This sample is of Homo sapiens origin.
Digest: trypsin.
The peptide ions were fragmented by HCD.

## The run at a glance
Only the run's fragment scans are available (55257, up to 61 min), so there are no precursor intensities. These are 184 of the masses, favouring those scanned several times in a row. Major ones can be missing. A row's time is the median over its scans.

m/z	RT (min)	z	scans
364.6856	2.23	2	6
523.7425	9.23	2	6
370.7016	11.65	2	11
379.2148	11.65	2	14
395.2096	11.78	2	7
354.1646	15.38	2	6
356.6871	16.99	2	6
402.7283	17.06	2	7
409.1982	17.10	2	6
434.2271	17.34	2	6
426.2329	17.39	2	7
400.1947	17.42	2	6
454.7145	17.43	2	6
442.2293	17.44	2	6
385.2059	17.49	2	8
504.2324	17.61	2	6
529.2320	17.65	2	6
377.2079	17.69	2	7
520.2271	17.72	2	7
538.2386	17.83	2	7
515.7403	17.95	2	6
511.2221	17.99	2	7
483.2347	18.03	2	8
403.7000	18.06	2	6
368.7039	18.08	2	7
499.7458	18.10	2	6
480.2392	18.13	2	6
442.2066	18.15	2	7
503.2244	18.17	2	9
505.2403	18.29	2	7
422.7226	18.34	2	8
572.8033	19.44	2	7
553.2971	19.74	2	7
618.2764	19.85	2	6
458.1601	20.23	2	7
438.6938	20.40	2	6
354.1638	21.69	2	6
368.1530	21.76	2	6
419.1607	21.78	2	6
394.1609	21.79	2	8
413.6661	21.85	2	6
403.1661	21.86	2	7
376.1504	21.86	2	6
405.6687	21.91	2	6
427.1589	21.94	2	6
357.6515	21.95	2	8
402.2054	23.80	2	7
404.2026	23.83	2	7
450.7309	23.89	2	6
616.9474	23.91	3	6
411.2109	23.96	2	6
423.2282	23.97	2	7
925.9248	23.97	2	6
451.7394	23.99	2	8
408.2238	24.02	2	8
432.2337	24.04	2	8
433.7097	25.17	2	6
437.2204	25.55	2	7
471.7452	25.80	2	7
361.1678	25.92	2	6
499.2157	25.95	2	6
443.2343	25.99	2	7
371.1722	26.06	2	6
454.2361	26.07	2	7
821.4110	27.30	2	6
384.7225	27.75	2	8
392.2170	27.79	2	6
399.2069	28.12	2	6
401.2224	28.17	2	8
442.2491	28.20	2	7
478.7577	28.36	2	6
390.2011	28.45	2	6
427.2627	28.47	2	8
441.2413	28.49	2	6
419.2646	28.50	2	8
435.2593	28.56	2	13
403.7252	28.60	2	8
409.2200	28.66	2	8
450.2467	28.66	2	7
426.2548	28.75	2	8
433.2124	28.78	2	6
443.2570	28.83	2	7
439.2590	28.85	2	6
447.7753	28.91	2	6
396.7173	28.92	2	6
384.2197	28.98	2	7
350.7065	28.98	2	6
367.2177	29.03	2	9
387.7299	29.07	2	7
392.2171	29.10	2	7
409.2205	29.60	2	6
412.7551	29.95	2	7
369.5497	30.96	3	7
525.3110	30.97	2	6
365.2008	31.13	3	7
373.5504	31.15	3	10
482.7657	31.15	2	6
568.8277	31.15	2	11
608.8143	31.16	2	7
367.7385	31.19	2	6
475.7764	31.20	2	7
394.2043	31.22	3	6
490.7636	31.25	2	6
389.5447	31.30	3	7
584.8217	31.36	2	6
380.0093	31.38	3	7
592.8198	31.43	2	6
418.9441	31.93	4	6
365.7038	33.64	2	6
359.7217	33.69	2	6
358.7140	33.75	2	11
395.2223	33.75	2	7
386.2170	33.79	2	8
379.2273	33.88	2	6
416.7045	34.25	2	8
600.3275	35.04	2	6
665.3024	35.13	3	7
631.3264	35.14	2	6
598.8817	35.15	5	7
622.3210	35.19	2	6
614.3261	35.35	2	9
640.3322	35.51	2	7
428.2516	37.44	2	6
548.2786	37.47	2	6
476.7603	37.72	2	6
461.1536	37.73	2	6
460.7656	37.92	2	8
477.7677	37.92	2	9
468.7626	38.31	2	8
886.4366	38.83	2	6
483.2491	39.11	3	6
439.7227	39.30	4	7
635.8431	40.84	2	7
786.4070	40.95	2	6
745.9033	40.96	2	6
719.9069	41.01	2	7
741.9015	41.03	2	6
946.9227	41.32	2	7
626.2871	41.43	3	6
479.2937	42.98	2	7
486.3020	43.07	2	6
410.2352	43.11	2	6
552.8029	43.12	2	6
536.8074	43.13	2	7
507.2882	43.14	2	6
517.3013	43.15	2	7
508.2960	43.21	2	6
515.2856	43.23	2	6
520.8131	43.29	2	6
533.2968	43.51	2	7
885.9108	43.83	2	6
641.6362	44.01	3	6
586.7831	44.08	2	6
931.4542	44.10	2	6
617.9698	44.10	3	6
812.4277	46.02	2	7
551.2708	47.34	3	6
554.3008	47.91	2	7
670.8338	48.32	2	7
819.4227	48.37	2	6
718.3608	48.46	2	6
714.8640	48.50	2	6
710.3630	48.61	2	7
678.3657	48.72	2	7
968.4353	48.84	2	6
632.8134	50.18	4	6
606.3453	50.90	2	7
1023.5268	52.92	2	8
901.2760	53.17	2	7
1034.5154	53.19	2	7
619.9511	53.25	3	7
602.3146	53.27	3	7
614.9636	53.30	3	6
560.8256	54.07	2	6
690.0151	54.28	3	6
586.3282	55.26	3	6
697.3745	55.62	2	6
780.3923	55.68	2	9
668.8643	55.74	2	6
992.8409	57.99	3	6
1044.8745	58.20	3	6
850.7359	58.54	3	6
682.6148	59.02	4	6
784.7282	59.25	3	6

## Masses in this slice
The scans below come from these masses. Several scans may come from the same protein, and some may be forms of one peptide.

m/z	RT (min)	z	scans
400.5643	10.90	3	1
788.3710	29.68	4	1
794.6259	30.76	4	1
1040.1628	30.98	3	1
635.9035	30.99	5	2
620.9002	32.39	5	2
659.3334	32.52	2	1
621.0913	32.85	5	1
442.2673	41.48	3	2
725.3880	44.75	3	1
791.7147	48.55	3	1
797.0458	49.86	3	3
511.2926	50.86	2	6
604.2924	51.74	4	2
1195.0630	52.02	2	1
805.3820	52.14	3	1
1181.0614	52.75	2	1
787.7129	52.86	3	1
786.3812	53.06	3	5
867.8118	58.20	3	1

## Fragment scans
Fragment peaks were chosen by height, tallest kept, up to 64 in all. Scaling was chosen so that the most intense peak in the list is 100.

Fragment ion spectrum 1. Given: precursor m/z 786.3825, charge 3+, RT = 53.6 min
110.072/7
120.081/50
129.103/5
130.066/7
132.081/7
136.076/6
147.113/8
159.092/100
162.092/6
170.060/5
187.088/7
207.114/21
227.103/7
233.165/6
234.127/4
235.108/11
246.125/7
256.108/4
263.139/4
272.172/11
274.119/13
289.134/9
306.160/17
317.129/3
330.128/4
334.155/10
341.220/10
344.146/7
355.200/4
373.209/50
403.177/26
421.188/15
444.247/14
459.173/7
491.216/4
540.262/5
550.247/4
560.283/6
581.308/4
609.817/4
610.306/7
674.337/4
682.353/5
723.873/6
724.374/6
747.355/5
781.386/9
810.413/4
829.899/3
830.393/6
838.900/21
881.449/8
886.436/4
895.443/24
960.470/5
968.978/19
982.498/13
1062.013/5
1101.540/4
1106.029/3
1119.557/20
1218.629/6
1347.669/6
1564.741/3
Putative IDs:
  FSWFIDDVEVHTAQTHAPEK (0.99)
Ions assigned:
110.072	Imm-H
120.081	Imm-F
129.103	y1-H2O
147.113	y1
159.092	Imm-W
207.114	a2
227.103	internal PE
235.108	b2
246.125	internal SW-CO
256.108	internal SW-H2O
274.119	internal SW
306.160	internal WF-CO
330.128	internal DDV
334.155	internal WF
344.146	internal IDD
355.200	y3-H2O
373.209	y3
403.177	b3-H2O
421.188	b3
444.247	y4
459.173	internal DDVE
491.216	internal FIDD
550.247	b4-H2O
560.283	y10++
581.308	y5
609.817	y11++
674.337	y12++
682.353	y6
723.873	y13++
724.374	y13++ iso1
781.386	y14++
810.413	y7
829.899	y15-H2O++
830.393	y15-NH3++
838.900	y15++
881.449	y8
886.436	y16-H2O++
895.443	y16++
960.470	y17-NH3++
968.978	y17++
982.498	y9
1062.013	y18++
1101.540	y10-H2O
1119.557	y10
1218.629	y11
1347.669	y12

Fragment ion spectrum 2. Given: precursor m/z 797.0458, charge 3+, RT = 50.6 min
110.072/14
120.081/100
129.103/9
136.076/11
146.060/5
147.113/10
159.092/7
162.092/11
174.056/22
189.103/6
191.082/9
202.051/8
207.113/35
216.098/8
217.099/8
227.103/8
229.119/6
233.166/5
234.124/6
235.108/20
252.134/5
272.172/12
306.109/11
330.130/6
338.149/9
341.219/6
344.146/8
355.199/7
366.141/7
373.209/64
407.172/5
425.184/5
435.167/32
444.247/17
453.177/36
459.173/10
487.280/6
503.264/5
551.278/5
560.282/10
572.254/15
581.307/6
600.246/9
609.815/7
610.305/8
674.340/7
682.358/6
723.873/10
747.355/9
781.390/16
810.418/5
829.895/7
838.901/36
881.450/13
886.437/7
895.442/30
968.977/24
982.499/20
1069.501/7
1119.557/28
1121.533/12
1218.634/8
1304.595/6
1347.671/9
Relative to scan 1, this peptide measures about 31.99 Da heavier. Shared peaks include scan 1's y11++, y12, y12++, y13++, y14++, y15++, y16++ and y17++. Shifted by that mass: scan 1's b3 to 453.177.
Putative IDs:
  FSW[+31.9898]FIDDVEVHTAQTHAPEK (0.90)
Ions assigned:
110.072	Imm-H
120.081	Imm-F
129.103	y1-H2O
147.113	y1
159.092	Imm-W
207.113	a2
217.099	b2-H2O
227.103	internal PE
229.119	internal ID
235.108	b2
306.109	internal SW[+31.9898]
330.130	internal DDV
344.146	internal IDD
355.199	y3-H2O
373.209	y3
425.184	a3
435.167	b3-H2O
444.247	y4
453.177	b3
459.173	internal DDVE
551.278	y10-H2O++
560.282	y10++
572.254	a4
581.307	y5
600.246	b4
609.815	y11++
674.340	y12++
682.358	y6
723.873	y13++
781.390	y14++
810.418	y7
829.895	y15-H2O++
838.901	y15++
881.450	y8
886.437	y16-H2O++
895.442	y16++
968.977	y17++
982.499	y9
1069.501	y18-NH3++
1119.557	y10
1121.533	y19++
1218.634	y11
1347.671	y12

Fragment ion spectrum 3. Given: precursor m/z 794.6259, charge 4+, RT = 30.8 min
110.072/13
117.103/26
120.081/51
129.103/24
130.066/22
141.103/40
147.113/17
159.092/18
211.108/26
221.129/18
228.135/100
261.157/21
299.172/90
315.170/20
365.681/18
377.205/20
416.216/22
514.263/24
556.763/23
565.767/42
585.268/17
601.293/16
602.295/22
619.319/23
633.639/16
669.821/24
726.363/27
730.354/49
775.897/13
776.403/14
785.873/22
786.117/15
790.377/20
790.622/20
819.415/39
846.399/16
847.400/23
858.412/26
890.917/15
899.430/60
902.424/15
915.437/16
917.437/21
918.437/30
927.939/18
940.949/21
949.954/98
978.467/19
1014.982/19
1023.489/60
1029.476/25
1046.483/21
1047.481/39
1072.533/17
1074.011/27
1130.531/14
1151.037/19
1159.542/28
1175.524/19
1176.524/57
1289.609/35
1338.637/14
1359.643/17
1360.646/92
Putative IDs:
  K[+57.0215]ETWQQGNTFTC[+57.0215]SVLHEGLHNHHTEK (0.30)
  [+57.0215]-KETWQQGNTFTC[+57.0215]SVLHEGLHNHHTEK (0.30)
  KE[+57.0215]TWQQGNTFTC[+57.0215]SVLHEGLHNHHTEK (0.15)
  other (0.25)
The fragments leave the site open.
Ions assigned for the first candidate:
110.072	Imm-H
120.081	Imm-F
129.103	y1-H2O
147.113	y1
159.092	Imm-W
315.170	b2
365.681	b5++
377.205	y3
416.216	b3
514.263	y4
556.763	b9-H2O++
565.767	b9++
585.268	b4-NH3
601.293	y10++
602.295	b4
633.639	y16+++
669.821	y11++
726.363	y12++
730.354	b5
775.897	y13++
776.403	y13++ iso1
790.377	parent-NH3++++
790.622	parent-NH3++++ iso1
819.415	y14++
858.412	b6
890.917	y15-NH3++
899.430	y15++
902.424	y7
915.437	b7
940.949	y16-H2O++
949.954	y16++
1014.982	y17-NH3++
1023.489	y17++
1029.476	b8
1072.533	y9
1074.011	y18++
1130.531	b9
1151.037	y20-NH3++
1159.542	y20++
1338.637	y11
1360.646	b11-H2O

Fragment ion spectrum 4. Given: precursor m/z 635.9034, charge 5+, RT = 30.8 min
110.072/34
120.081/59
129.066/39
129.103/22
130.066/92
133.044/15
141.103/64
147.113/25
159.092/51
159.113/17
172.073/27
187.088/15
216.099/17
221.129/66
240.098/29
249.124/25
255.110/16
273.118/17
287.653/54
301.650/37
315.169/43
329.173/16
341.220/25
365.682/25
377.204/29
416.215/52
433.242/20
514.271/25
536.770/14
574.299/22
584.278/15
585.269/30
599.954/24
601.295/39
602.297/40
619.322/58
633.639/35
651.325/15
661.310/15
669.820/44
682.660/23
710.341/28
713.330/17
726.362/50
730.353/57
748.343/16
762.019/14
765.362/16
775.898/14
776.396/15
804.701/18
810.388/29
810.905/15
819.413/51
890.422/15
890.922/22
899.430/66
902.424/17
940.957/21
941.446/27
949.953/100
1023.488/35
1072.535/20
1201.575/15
Putative IDs:
  [+57.0215]-KETWQQGNTFTC[+57.0215]SVLHEGLHNHHTEK (0.65)
  K[+57.0215]ETWQQGNTFTC[+57.0215]SVLHEGLHNHHTEK (0.05)
  other (0.30)
The fragments leave the site open.
Ions assigned for the first candidate:
110.072	Imm-H
120.081	Imm-F
129.103	y1-H2O
130.066	y2-NH3++
133.044	Imm-C(cam)
147.113	y1
159.092	Imm-W
172.073	internal GN
216.099	internal NT
249.124	y4-NH3++
255.110	internal GNT-H2O
273.118	internal GNT
301.650	b4++
315.169	b2
365.682	b5++
377.204	y3
416.215	b3
514.271	y4
536.770	y9++
574.299	a4
584.278	b4-H2O
585.269	b4-NH3
599.954	y15+++
601.295	y10++
602.297	b4
633.639	y16+++
651.325	y5
661.310	y11-NH3++
669.820	y11++
682.660	y17+++
713.330	b5-NH3
726.362	y12++
730.353	b5
748.343	y6-NH3
765.362	y6
775.898	y13++
776.396	y13++ iso1
810.905	y14-NH3++
819.413	y14++
890.422	y15-H2O++
890.922	y15-NH3++
899.430	y15++
902.424	y7
940.957	y16-H2O++
941.446	y16-NH3++
949.953	y16++
1023.488	y17++
1072.535	y9
1201.575	y10

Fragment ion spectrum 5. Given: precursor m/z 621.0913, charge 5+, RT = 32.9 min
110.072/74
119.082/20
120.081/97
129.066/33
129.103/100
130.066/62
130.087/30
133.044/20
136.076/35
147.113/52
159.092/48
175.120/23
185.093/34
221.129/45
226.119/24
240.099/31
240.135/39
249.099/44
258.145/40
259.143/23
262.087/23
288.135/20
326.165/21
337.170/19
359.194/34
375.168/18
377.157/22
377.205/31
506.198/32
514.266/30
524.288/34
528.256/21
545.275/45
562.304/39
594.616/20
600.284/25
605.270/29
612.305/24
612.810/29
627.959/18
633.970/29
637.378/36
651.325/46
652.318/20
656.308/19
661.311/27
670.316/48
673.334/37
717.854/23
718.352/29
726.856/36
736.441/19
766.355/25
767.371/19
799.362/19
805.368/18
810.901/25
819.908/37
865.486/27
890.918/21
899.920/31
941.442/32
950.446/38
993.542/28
Putative IDs:
  KETWQQGNTFTC[+57.0215]SVLHEGLHN[-17.0265]HHTEK (0.70)
  other (0.30)
Ions assigned:
110.072	Imm-H
120.081	Imm-F
129.103	y1-H2O
130.087	y1-NH3
133.044	Imm-C(cam)
147.113	y1
159.092	Imm-W
240.135	b2-H2O
258.145	b2
262.087	internal TC[+57.0215]
288.135	internal TW
326.165	y5++
337.170	b5++
359.194	b3
377.205	y3
514.266	y4
528.256	y9++
545.275	b4
627.959	y16+++
651.325	y5
656.308	b5-NH3
661.311	b11++
673.334	b5
717.854	y12++
718.352	y12++ iso1
810.901	y14++
890.918	b15++
941.442	y16++
950.446	b16-H2O++

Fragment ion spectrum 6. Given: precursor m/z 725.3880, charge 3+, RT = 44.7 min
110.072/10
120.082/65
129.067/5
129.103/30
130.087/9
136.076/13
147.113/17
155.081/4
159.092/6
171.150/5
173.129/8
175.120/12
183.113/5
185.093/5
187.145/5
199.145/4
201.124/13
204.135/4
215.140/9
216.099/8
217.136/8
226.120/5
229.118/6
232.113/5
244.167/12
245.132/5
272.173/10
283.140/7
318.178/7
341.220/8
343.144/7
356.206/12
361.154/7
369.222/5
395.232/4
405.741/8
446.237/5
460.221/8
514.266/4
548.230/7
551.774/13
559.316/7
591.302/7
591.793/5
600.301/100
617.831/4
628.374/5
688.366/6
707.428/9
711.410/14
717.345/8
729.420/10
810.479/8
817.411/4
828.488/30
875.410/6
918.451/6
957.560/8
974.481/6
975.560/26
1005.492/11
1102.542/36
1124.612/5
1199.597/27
Putative IDs:
  KSTPTLTVFPPSTEELQGNK (0.99)
Ions assigned:
120.082	Imm-F
129.103	y1-H2O
130.087	y1-NH3
147.113	y1
159.092	b3++
173.129	internal TV-CO
183.113	internal TV-H2O
185.093	internal PS
187.145	internal TL-CO
201.124	internal TV
215.140	internal TL
318.178	y3
356.206	b7-H2O++
405.741	b8-H2O++
446.237	y4
551.774	y10++
559.316	y5
591.302	y11-H2O++
591.793	y11-NH3++
600.301	y11++
628.374	b6
688.366	y6
711.410	b7-H2O
729.420	b7
810.479	b8-H2O
817.411	y7
828.488	b8
918.451	y8
975.560	b9
1005.492	y9
1102.542	y10
1199.597	y11

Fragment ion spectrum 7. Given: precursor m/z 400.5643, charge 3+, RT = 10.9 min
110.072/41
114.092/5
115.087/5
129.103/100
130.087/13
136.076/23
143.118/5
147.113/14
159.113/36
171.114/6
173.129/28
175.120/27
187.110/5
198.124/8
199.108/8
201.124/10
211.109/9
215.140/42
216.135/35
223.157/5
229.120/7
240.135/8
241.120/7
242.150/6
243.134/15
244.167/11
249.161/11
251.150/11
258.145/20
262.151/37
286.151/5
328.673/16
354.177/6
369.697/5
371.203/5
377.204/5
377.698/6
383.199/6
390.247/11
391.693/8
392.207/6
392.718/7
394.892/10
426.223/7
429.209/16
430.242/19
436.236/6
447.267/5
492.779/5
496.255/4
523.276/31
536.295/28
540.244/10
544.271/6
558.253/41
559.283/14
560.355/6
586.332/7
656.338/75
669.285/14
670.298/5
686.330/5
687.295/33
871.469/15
Putative IDs:
  KSISKPEGTPR (0.99)
Ions assigned:
175.120	y1
198.124	b2-H2O
199.108	b2-NH3
216.135	b2
328.673	y6++
392.718	y7++
394.892	parent-NH3+++
430.242	y4
436.236	y8++
492.779	y9++
536.295	y10++
559.283	y5
656.338	y6
871.469	y8

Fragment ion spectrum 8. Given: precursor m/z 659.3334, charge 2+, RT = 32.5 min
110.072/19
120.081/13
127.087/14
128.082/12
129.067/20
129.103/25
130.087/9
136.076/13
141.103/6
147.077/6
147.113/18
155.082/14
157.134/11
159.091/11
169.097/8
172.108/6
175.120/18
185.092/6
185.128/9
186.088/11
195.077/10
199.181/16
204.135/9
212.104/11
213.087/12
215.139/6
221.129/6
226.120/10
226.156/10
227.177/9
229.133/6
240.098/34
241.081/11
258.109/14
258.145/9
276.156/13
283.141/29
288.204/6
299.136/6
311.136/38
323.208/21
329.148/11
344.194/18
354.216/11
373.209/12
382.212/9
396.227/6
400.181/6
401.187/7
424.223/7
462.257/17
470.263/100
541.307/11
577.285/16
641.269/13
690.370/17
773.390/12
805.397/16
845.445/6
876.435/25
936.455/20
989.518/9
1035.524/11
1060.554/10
Putative IDs:
  GPQVYTMAPPKE (0.99)
Ions assigned:
127.087	a2
136.076	Imm-Y
155.082	b2
258.145	y2-H2O
276.156	y2
283.141	b3
323.208	internal PPK
354.216	a4
373.209	y3
382.212	b4
401.187	internal TMAP
470.263	y4
773.390	y7
936.455	y8
1035.524	y9

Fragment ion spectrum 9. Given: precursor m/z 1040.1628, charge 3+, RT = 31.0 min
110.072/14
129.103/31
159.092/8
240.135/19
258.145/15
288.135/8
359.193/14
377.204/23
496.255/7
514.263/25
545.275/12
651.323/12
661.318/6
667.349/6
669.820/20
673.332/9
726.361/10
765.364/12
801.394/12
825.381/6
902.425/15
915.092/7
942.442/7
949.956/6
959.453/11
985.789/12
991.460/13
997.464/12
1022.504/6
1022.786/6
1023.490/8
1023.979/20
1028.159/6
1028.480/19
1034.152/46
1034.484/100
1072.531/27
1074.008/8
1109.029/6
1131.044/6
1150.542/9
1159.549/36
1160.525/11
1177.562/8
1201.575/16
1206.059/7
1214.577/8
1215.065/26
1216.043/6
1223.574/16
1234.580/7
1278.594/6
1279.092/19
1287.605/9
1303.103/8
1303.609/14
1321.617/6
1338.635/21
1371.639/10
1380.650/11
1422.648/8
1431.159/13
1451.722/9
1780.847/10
Putative IDs:
  KETWQQGNTFTC[+57.0215]SVLHEGLHNHHTEK (0.99)
Ions assigned:
110.072	Imm-H
129.103	y1-H2O
159.092	Imm-W
240.135	b2-H2O
258.145	b2
288.135	internal TW
359.193	b3
377.204	y3
496.255	y4-H2O
514.263	y4
545.275	b4
651.323	y5
661.318	b11++
669.820	y11++
673.332	b5
726.361	y12++
765.364	y6
801.394	b6
825.381	b14-H2O++
902.425	y7
949.956	y16++
959.453	b16++
997.464	y25+++
1023.490	y17++
1023.979	b17++
1034.152	parent-H2O+++
1034.484	parent-NH3+++
1072.531	y9
1074.008	y18++
1109.029	b19++
1131.044	y19++
1150.542	y20-H2O++
1159.549	y20++
1177.562	b20++
1201.575	y10
1214.577	y21-H2O++
1215.065	y21-NH3++
1223.574	y21++
1234.580	b21++
1278.594	y22-H2O++
1279.092	y22-NH3++
1287.605	y22++
1303.103	b22++
1303.609	b11-H2O
1321.617	b11
1338.635	y11
1371.639	b23++
1380.650	y23++
1422.648	y24-NH3++
1431.159	y24++
1451.722	y12
1780.847	b15

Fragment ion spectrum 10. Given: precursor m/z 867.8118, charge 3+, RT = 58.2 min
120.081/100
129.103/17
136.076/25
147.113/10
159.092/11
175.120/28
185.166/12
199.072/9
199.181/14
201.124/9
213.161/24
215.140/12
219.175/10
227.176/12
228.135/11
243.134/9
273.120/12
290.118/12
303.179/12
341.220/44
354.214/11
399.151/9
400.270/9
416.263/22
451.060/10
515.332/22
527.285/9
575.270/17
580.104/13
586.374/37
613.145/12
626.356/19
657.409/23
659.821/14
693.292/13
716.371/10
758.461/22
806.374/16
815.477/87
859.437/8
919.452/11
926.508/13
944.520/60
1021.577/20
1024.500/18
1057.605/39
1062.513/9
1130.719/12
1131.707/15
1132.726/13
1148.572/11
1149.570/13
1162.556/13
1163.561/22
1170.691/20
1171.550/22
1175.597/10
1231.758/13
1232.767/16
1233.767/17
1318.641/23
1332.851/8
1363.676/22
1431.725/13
Putative IDs: not identified

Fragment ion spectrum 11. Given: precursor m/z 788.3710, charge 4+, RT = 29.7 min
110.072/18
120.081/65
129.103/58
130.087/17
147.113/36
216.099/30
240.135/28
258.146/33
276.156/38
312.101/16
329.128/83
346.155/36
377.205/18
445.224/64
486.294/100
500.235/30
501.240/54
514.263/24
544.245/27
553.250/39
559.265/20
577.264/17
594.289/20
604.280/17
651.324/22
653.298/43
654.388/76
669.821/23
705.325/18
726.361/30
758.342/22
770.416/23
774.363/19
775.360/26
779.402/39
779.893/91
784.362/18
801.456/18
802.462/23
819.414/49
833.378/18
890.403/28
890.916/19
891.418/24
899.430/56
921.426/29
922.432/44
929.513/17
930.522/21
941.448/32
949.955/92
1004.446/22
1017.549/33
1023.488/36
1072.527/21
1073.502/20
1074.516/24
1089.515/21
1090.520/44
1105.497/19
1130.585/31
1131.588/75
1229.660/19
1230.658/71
Relative to scan 9, this peptide measures about 31.99 Da heavier. Recurring here: scan 9's y3, y4, y5, y9, y11++, y12++, y16++ and y17++. Moved by the same mass: scan 9's b4 to 577.264, b5 to 705.325, b6 to 833.378.
Putative IDs:
  KETW[+31.9898]QQGNTFTC[+57.0215]SVLHEGLHNHHTEK (0.85)
  other (0.15)
Ions assigned:
110.072	Imm-H
120.081	Imm-F
129.103	y1-H2O
130.087	y1-NH3
147.113	y1
240.135	b2-H2O
258.146	b2
276.156	y2
377.205	y3
514.263	y4
544.245	b9-H2O++
553.250	b9++
577.264	b4
651.324	y5
669.821	y11++
705.325	b5
726.361	y12++
819.414	y14++
833.378	b6
890.403	b7
890.916	y15-NH3++
891.418	y15-NH3++ iso1
899.430	y15++
941.448	y16-NH3++
949.955	y16++
1004.446	b8
1023.488	y17++
1072.527	y9
1105.497	b9

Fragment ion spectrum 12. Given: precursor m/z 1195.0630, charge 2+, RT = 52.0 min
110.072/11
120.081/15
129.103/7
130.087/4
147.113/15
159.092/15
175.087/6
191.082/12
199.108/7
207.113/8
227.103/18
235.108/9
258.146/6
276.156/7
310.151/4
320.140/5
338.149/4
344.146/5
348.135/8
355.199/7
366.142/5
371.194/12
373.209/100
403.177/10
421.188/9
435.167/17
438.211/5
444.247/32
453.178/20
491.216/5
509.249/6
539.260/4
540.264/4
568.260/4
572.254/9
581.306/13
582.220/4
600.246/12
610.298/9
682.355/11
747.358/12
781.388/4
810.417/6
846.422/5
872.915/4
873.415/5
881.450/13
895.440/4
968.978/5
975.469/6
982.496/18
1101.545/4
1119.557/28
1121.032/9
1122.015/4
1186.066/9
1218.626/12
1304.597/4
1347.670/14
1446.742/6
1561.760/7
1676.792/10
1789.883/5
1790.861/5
Same neutral mass as scan 2, in a different charge state. The peaks in common include scan 2's y8, y9, y10, y11, y12, y14++, y16++ and y17++.
Putative IDs:
  FSW[+31.9898]FIDDVEVHTAQTHAPEK (0.90)
Ions assigned:
110.072	Imm-H
120.081	Imm-F
129.103	y1-H2O
130.087	y1-NH3
147.113	y1
159.092	Imm-W
199.108	internal PE-CO
207.113	a2
227.103	internal PE
235.108	b2
258.146	y2-H2O
276.156	y2
310.151	internal HTA
344.146	internal IDD
355.199	y3-H2O
373.209	y3
435.167	b3-H2O
438.211	internal HTAQ
444.247	y4
453.178	b3
491.216	internal FIDD
572.254	a4
581.306	y5
600.246	b4
682.355	y6
781.388	y14++
810.417	y7
881.450	y8
895.440	y16++
968.978	y17++
982.496	y9
1101.545	y10-H2O
1119.557	y10
1122.015	b19++
1186.066	parent-H2O++
1218.626	y11
1347.670	y12
1446.742	y13
1561.760	y14
1676.792	y15
1789.883	y16

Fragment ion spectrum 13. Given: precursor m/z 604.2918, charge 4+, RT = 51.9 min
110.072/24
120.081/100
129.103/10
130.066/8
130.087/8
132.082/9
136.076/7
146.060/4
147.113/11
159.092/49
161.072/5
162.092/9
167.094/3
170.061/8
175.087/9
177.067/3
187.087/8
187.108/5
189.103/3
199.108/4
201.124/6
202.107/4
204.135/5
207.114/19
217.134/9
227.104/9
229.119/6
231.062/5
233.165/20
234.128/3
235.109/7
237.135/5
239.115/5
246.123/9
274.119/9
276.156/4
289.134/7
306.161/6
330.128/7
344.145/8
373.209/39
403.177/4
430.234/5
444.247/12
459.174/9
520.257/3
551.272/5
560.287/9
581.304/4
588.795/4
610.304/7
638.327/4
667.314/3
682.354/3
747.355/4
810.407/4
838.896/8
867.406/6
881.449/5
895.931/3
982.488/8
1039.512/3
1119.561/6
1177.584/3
Putative IDs:
  FSWFIDDVEVH[+57.0215]TAQTHAPEK (0.45)
  FSWFIDDVE[+57.0215]VHTAQTHAPEK (0.15)
  FSWFIDD[+57.0215]VEVHTAQTHAPEK (0.05)
  FSWFID[+57.0215]DVEVHTAQTHAPEK (0.05)
  other (0.30)
The fragments leave the site open.
Ions assigned for the first candidate:
110.072	Imm-H
120.081	Imm-F
129.103	y1-H2O
130.087	y1-NH3
147.113	y1
159.092	Imm-W
187.108	y3++
199.108	internal PE-CO
201.124	internal ID-CO
207.114	a2
227.104	internal PE
229.119	internal ID
231.062	internal DD
235.109	b2
239.115	internal TH
246.123	internal SW-CO
274.119	internal SW
276.156	y2
330.128	internal DDV
344.145	internal IDD
373.209	y3
403.177	b3-H2O
444.247	y4
459.174	internal DDVE
581.304	y5
588.795	y10++
638.327	y11++
682.354	y6
810.407	y7
867.406	y15++
881.449	y8

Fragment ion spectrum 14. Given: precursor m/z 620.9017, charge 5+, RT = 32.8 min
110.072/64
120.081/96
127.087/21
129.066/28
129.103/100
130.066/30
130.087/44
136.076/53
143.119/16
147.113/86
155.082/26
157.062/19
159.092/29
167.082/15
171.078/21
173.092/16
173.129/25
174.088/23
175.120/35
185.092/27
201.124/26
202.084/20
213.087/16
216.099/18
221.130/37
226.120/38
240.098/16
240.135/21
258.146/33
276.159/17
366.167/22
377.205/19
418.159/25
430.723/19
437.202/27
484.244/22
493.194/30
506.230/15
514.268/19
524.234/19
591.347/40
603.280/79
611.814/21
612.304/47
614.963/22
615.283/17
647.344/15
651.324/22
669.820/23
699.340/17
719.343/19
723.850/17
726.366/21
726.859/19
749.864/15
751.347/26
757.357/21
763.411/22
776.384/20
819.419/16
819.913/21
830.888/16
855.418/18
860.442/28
Putative IDs:
  KE[-18.0106]TWQQGNTFTC[+57.0215]SVLHEGLHNHHTEK (0.10)
  KETWQQGNTFT[-18.0106]C[+57.0215]SVLHEGLHNHHTEK (0.05)
  KET[-18.0106]WQQGNTFTC[+57.0215]SVLHEGLHNHHTEK (0.05)
  KETWQQGNT[-18.0106]FTC[+57.0215]SVLHEGLHNHHTEK (0.05)
  other (0.75)
The fragments leave the site open.
Ions assigned for the first candidate:
110.072	Imm-H
120.081	Imm-F
129.103	y1-H2O
130.066	y2-NH3++
130.087	y1-NH3
147.113	y1
159.092	Imm-W
240.135	b2
258.146	y2-H2O
276.159	y2
377.205	y3
514.268	y4
651.324	y5
669.820	y11++
726.366	y12++
819.419	y14++

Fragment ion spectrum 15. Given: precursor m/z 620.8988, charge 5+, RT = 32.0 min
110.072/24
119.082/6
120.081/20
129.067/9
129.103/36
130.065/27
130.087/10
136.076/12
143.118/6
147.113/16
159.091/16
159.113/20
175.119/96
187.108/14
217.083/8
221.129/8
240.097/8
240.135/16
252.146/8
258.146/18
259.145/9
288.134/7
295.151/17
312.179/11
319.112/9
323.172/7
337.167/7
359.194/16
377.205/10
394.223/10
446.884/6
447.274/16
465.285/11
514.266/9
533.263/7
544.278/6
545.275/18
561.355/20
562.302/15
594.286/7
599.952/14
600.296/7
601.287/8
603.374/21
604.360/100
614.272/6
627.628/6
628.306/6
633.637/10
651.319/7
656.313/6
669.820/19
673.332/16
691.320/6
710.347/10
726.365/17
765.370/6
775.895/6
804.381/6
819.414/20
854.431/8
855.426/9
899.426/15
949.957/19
Compared with scan 9, this peptide measures about 18.01 Da lighter. The peaks in common include scan 9's b5, y3, y4, y5, y6, y11++, y12++ and y16++.
Putative IDs:
  KETWQQGNT[-18.0106]FTC[+57.0215]SVLHEGLHNHHTEK (0.75)
  KETWQQGNTFT[-18.0106]C[+57.0215]SVLHEGLHNHHTEK (0.05)
  other (0.20)
The fragments leave the site open.
Ions assigned for the first candidate:
110.072	Imm-H
120.081	Imm-F
129.103	y1-H2O
130.087	y1-NH3
147.113	y1
159.091	Imm-W
240.135	b2-H2O
258.146	b2
337.167	b5++
359.194	b3
377.205	y3
446.884	y11+++
514.266	y4
545.275	b4
599.952	y15+++
601.287	y10++
633.637	y16+++
651.319	y5
656.313	b5-NH3
669.820	y11++
673.332	b5
710.347	y18+++
726.365	y12++
765.370	y6
775.895	y13++
819.414	y14++
899.426	y15++
949.957	y16++

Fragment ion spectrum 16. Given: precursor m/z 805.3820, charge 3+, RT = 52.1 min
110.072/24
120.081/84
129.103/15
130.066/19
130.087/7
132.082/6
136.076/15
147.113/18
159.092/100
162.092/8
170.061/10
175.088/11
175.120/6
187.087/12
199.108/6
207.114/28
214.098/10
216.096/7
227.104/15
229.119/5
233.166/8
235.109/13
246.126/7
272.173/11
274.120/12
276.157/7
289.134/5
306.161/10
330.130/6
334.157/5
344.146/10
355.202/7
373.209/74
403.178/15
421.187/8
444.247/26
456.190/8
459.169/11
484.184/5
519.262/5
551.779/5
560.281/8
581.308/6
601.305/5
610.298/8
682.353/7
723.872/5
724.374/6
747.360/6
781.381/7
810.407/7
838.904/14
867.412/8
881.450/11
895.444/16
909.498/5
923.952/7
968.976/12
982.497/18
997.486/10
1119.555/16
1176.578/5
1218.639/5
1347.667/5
Putative IDs:
  FSWFID[+57.0215]DVEVHTAQTHAPEK (0.30)
  FSWFIDD[+57.0215]VEVHTAQTHAPEK (0.05)
  other (0.65)
The fragments leave the site open.
Ions assigned for the first candidate:
110.072	Imm-H
120.081	Imm-F
129.103	y1-H2O
130.066	y2-NH3++
130.087	y1-NH3
147.113	y1
159.092	Imm-W
199.108	internal PE-CO
207.114	a2
227.104	internal PE
229.119	internal VE
235.109	b2
246.126	internal SW-CO
274.120	internal SW
276.157	y2
306.161	internal WF-CO
334.157	internal WF
344.146	internal DVE
355.202	y3-H2O
373.209	y3
403.178	b3-H2O
421.187	b3
444.247	y4
560.281	y10++
581.308	y5
601.305	y11-NH3++
682.353	y6
723.872	y13++
724.374	y13++ iso1
781.381	y14++
810.407	y7
867.412	y15++
881.450	y8
923.952	y16++
982.497	y9
997.486	y17++
1119.555	y10
1218.639	y11
1347.667	y12

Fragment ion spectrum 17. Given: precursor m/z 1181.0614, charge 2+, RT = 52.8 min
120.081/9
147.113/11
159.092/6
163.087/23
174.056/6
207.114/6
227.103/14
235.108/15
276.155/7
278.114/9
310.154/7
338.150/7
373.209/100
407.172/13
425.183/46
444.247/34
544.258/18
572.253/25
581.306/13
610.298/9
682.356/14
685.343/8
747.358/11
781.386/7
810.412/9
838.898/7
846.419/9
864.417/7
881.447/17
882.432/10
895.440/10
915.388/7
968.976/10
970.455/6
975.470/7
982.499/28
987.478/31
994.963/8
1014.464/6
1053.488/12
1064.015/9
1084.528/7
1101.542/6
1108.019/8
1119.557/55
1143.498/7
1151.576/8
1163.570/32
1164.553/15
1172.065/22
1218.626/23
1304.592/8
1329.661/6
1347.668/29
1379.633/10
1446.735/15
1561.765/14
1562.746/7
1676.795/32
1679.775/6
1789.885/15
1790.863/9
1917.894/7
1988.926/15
Relative to scan 1, this peptide measures about 3.98 Da heavier. Shared peaks include that scan's y9, y10, y11, y12, y14++, y15++, y16++ and y17++. Moved by the same mass, divided by the ion's charge: that scan's y18++ to 1064.015.
Putative IDs:
  FSW[+3.9949]FIDDVEVHTAQTHAPEK (0.90)
Ions assigned:
120.081	Imm-F
147.113	y1
159.092	Imm-W
207.114	a2
227.103	internal PE
235.108	b2
276.155	y2
278.114	internal SW[+3.9949]
310.154	internal HTA
338.150	internal W[+3.9949]F
373.209	y3
407.172	b3-H2O
425.183	b3
444.247	y4
544.258	a4
572.253	b4
581.306	y5
682.356	y6
685.343	b5
781.386	y14++
810.412	y7
838.898	y15++
864.417	y8-NH3
881.447	y8
895.440	y16++
915.388	b7
968.976	y17++
982.499	y9
994.963	b17++
1014.464	b8
1064.015	y18++
1101.542	y10-H2O
1108.019	b19++
1119.557	y10
1143.498	b9
1172.065	parent-H2O++
1218.626	y11
1329.661	y12-H2O
1347.668	y12
1379.633	b11
1446.735	y13
1561.765	y14
1676.795	y15
1679.775	b14
1789.885	y16
1917.894	b16
1988.926	b17

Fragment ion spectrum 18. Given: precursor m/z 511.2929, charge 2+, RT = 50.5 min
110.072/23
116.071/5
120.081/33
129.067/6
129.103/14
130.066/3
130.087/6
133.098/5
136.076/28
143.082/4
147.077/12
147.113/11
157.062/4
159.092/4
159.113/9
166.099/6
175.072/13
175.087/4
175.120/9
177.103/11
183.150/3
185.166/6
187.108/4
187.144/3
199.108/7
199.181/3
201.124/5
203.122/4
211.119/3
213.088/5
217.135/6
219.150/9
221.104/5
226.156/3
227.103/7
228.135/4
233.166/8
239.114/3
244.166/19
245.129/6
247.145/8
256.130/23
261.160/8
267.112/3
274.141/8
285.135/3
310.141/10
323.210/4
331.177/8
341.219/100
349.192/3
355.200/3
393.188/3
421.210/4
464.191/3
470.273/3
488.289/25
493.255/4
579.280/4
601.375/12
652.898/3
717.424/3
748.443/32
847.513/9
Putative IDs:
  SSVFIFPPK (0.99)
Ions assigned:
120.081	Imm-F
129.103	y1-H2O
130.087	y1-NH3
147.077	a2
147.113	y1
157.062	b2-H2O
159.113	internal SV-CO
175.072	b2
187.108	internal SV
217.135	internal FP-CO
219.150	internal VF-CO
226.156	y2-H2O
233.166	internal FI-CO
244.166	y2
245.129	internal FP
247.145	internal VF
256.130	b3-H2O
261.160	internal FI
274.141	b3
323.210	y3-H2O
341.219	y3
421.210	b4
488.289	y4
601.375	y5
748.443	y6
847.513	y7

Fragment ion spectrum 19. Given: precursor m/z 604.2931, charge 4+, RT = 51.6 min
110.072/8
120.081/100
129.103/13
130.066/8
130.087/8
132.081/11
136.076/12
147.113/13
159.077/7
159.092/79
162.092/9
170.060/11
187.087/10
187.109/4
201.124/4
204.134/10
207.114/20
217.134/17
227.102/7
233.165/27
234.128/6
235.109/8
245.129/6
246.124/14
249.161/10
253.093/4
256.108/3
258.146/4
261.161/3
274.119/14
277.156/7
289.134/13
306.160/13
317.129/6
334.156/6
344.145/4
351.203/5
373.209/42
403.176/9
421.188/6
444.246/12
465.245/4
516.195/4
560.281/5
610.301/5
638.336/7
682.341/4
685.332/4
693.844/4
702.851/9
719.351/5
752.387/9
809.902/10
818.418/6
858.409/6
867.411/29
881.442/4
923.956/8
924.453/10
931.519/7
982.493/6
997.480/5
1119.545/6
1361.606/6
Compared with scan 1, this peptide measures about 57.02 Da heavier. Shared peaks include scan 1's y1, y3, y4, y6, y8, y9, y10 and y10++. Moved by the same mass, divided by the ion's charge: that scan's y12++ to 702.851, y13++ to 752.387, y14++ to 809.902, y15++ to 867.411, y16++ to 923.956.
Putative IDs:
  FSWFIDDVE[+57.0215]VHTAQTHAPEK (0.60)
  FSWFIDDVEVH[+57.0215]TAQTHAPEK (0.05)
  other (0.35)
The fragments leave the site open.
Ions assigned for the first candidate:
110.072	Imm-H
120.081	Imm-F
129.103	y1-H2O
130.066	y2-NH3++
130.087	y1-NH3
147.113	y1
159.092	Imm-W
187.109	y3++
207.114	a2
227.102	internal PE
233.165	internal FI-CO
235.109	b2
246.124	internal SW-CO
256.108	internal SW-H2O
258.146	y2-H2O
261.161	internal FI
274.119	internal SW
306.160	internal WF-CO
334.156	internal WF
344.145	internal IDD
373.209	y3
403.176	b3-H2O
421.188	b3
444.246	y4
516.195	internal DDVE[+57.0215]
560.281	y10++
682.341	y6
693.844	y12-H2O++
702.851	y12++
752.387	y13++
809.902	y14++
858.409	y15-H2O++
867.411	y15++
881.442	y8
923.956	y16++
924.453	y16++ iso1
982.493	y9
997.480	y17++
1119.545	y10

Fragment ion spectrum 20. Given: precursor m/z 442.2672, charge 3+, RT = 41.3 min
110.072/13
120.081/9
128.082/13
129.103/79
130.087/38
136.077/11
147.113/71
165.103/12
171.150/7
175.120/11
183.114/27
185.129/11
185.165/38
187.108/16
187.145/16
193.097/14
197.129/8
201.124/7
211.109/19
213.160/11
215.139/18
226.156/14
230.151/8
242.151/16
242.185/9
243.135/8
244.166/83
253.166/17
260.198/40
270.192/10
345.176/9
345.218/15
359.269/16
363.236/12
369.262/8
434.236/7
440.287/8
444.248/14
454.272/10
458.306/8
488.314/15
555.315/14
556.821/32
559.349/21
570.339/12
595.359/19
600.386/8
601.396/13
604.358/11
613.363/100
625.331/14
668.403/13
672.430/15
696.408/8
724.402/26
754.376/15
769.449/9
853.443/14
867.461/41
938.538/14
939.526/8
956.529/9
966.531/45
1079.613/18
Putative IDs:
  VIREPKP[+15.9949]RSAR (0.60)
  VIREP[+15.9949]KPRSAR (0.10)
  LRANPRLANATK (0.05)
  other (0.25)
Source protein: Fatty acid synthase (FASN, P49327), if the peptide is right
Ions assigned for the first candidate:
175.120	y1
185.165	a2
213.160	b2
369.262	b3
556.821	y9++
595.359	b5
604.358	y10-H2O++
613.363	y10++
956.529	y8

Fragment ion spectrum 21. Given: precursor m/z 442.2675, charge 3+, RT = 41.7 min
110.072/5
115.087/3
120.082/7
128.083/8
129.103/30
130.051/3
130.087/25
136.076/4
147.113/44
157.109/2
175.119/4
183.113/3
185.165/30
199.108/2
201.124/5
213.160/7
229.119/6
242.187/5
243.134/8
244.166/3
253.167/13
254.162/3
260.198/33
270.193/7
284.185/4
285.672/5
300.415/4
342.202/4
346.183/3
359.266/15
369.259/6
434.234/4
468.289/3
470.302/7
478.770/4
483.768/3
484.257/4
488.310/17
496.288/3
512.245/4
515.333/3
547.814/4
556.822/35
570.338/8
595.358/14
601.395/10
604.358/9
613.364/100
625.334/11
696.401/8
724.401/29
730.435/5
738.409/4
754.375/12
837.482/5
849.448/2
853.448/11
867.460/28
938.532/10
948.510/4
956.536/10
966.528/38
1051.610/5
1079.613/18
Putative IDs:
  VIREPKP[+15.9949]RSAR (0.70)
  other (0.30)
Source protein: Fatty acid synthase (FASN, P49327), if the peptide is right
Ions assigned:
157.109	y1-H2O
175.119	y1
185.165	a2
213.160	b2
369.259	b3
478.770	y8++
496.288	internal IREP
547.814	y9-H2O++
556.822	y9++
595.358	b5
604.358	y10-H2O++
613.364	y10++
730.435	y6
938.532	y8-H2O
956.536	y8

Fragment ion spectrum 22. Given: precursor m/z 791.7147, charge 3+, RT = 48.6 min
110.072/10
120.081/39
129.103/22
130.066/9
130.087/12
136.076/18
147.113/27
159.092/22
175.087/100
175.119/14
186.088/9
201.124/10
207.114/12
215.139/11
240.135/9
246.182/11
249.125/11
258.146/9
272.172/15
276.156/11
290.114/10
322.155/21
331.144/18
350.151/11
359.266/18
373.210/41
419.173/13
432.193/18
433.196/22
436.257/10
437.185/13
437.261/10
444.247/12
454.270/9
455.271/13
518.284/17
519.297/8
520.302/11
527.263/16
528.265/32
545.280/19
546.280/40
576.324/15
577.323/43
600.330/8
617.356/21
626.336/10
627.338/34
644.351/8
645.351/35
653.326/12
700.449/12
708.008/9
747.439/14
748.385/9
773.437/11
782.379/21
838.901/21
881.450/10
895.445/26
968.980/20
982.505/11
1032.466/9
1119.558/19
Against scan 1, this peptide measures about 16.00 Da heavier. Shared peaks include that scan's y3, y4, y8, y9, y10, y15++, y16++ and y17++. Moved by the same mass: that scan's b3 to 437.185.
Putative IDs:
  FSW[+15.9949]FIDDVEVHTAQTHAPEK (0.70)
  other (0.30)
Ions assigned:
110.072	Imm-H
120.081	Imm-F
129.103	y1-H2O
130.087	y1-NH3
147.113	y1
159.092	Imm-W
207.114	a2
258.146	y2-H2O
276.156	y2
373.210	y3
419.173	b3-H2O
437.185	b3
444.247	y4
838.901	y15++
881.450	y8
895.445	y16++
968.980	y17++
982.505	y9
1119.558	y10

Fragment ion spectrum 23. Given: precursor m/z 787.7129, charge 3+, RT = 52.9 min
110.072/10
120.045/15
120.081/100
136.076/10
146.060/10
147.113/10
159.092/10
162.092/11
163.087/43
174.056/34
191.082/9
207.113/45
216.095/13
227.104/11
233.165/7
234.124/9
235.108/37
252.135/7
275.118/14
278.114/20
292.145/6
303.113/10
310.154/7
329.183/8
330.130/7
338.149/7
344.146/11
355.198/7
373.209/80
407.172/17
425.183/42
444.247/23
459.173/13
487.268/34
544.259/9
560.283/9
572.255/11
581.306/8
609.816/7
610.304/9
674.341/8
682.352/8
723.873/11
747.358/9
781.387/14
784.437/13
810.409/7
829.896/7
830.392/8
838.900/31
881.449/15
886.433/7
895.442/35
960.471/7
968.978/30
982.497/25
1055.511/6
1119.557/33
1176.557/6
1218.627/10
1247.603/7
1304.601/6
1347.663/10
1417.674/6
The same neutral mass as scan 17, at another charge and at about the same time. Recurring here: that scan's y9, y10, y11, y12, y14++, y15++, y16++ and y17++.
Putative IDs:
  FSW[+3.9949]FIDDVEVHTAQTHAPEK (0.90)
Ions assigned:
110.072	Imm-H
120.081	Imm-F
147.113	y1
159.092	Imm-W
207.113	a2
227.104	internal PE
235.108	b2
278.114	internal SW[+3.9949]
310.154	internal HTA
330.130	internal DDV
338.149	internal W[+3.9949]F
344.146	internal IDD
355.198	y3-H2O
373.209	y3
407.172	b3-H2O
425.183	b3
444.247	y4
459.173	internal DDVE
544.259	a4
560.283	y10++
572.255	b4
581.306	y5
609.816	y11++
674.341	y12++
682.352	y6
723.873	y13++
781.387	y14++
810.409	y7
829.896	y15-H2O++
830.392	y15-NH3++
838.900	y15++
881.449	y8
886.433	y16-H2O++
895.442	y16++
960.471	y17-NH3++
968.978	y17++
982.497	y9
1119.557	y10
1218.627	y11
1347.663	y12

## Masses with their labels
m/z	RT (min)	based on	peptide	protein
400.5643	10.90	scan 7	KSISKPEGTPR	-
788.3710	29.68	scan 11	KETW[+31.9898]QQGNTFTC[+57.0215]SVLHEGLHNHHTEK	-
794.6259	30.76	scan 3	K[+57.0215]ETWQQGNTFTC[+57.0215]SVLHEGLHNHHTEK (only a guess)	-
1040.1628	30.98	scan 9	KETWQQGNTFTC[+57.0215]SVLHEGLHNHHTEK	-
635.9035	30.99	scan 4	[+57.0215]-KETWQQGNTFTC[+57.0215]SVLHEGLHNHHTEK (uncertain)	-
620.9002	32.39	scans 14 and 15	KETWQQGNT[-18.0106]FTC[+57.0215]SVLHEGLHNHHTEK (site uncertain)	-
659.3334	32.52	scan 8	GPQVYTMAPPKE	-
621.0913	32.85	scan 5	KETWQQGNTFTC[+57.0215]SVLHEGLHN[-17.0265]HHTEK (uncertain)	-
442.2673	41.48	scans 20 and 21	VIREPKP[+15.9949]RSAR (uncertain)	FASN, if the peptide is right
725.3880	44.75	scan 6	KSTPTLTVFPPSTEELQGNK	-
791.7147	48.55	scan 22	FSW[+15.9949]FIDDVEVHTAQTHAPEK (uncertain)	-
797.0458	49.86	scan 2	FSW[+31.9898]FIDDVEVHTAQTHAPEK	-
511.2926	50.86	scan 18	SSVFIFPPK	-
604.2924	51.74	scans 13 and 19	FSWFIDDVE[+57.0215]VHTAQTHAPEK (uncertain)	-
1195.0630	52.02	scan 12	FSW[+31.9898]FIDDVEVHTAQTHAPEK	-
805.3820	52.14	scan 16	FSWFID[+57.0215]DVEVHTAQTHAPEK (only a guess)	-
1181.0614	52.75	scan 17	FSW[+3.9949]FIDDVEVHTAQTHAPEK	-
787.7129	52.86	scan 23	FSW[+3.9949]FIDDVEVHTAQTHAPEK	-
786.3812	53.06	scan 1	FSWFIDDVEVHTAQTHAPEK	-
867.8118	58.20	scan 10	unknown	-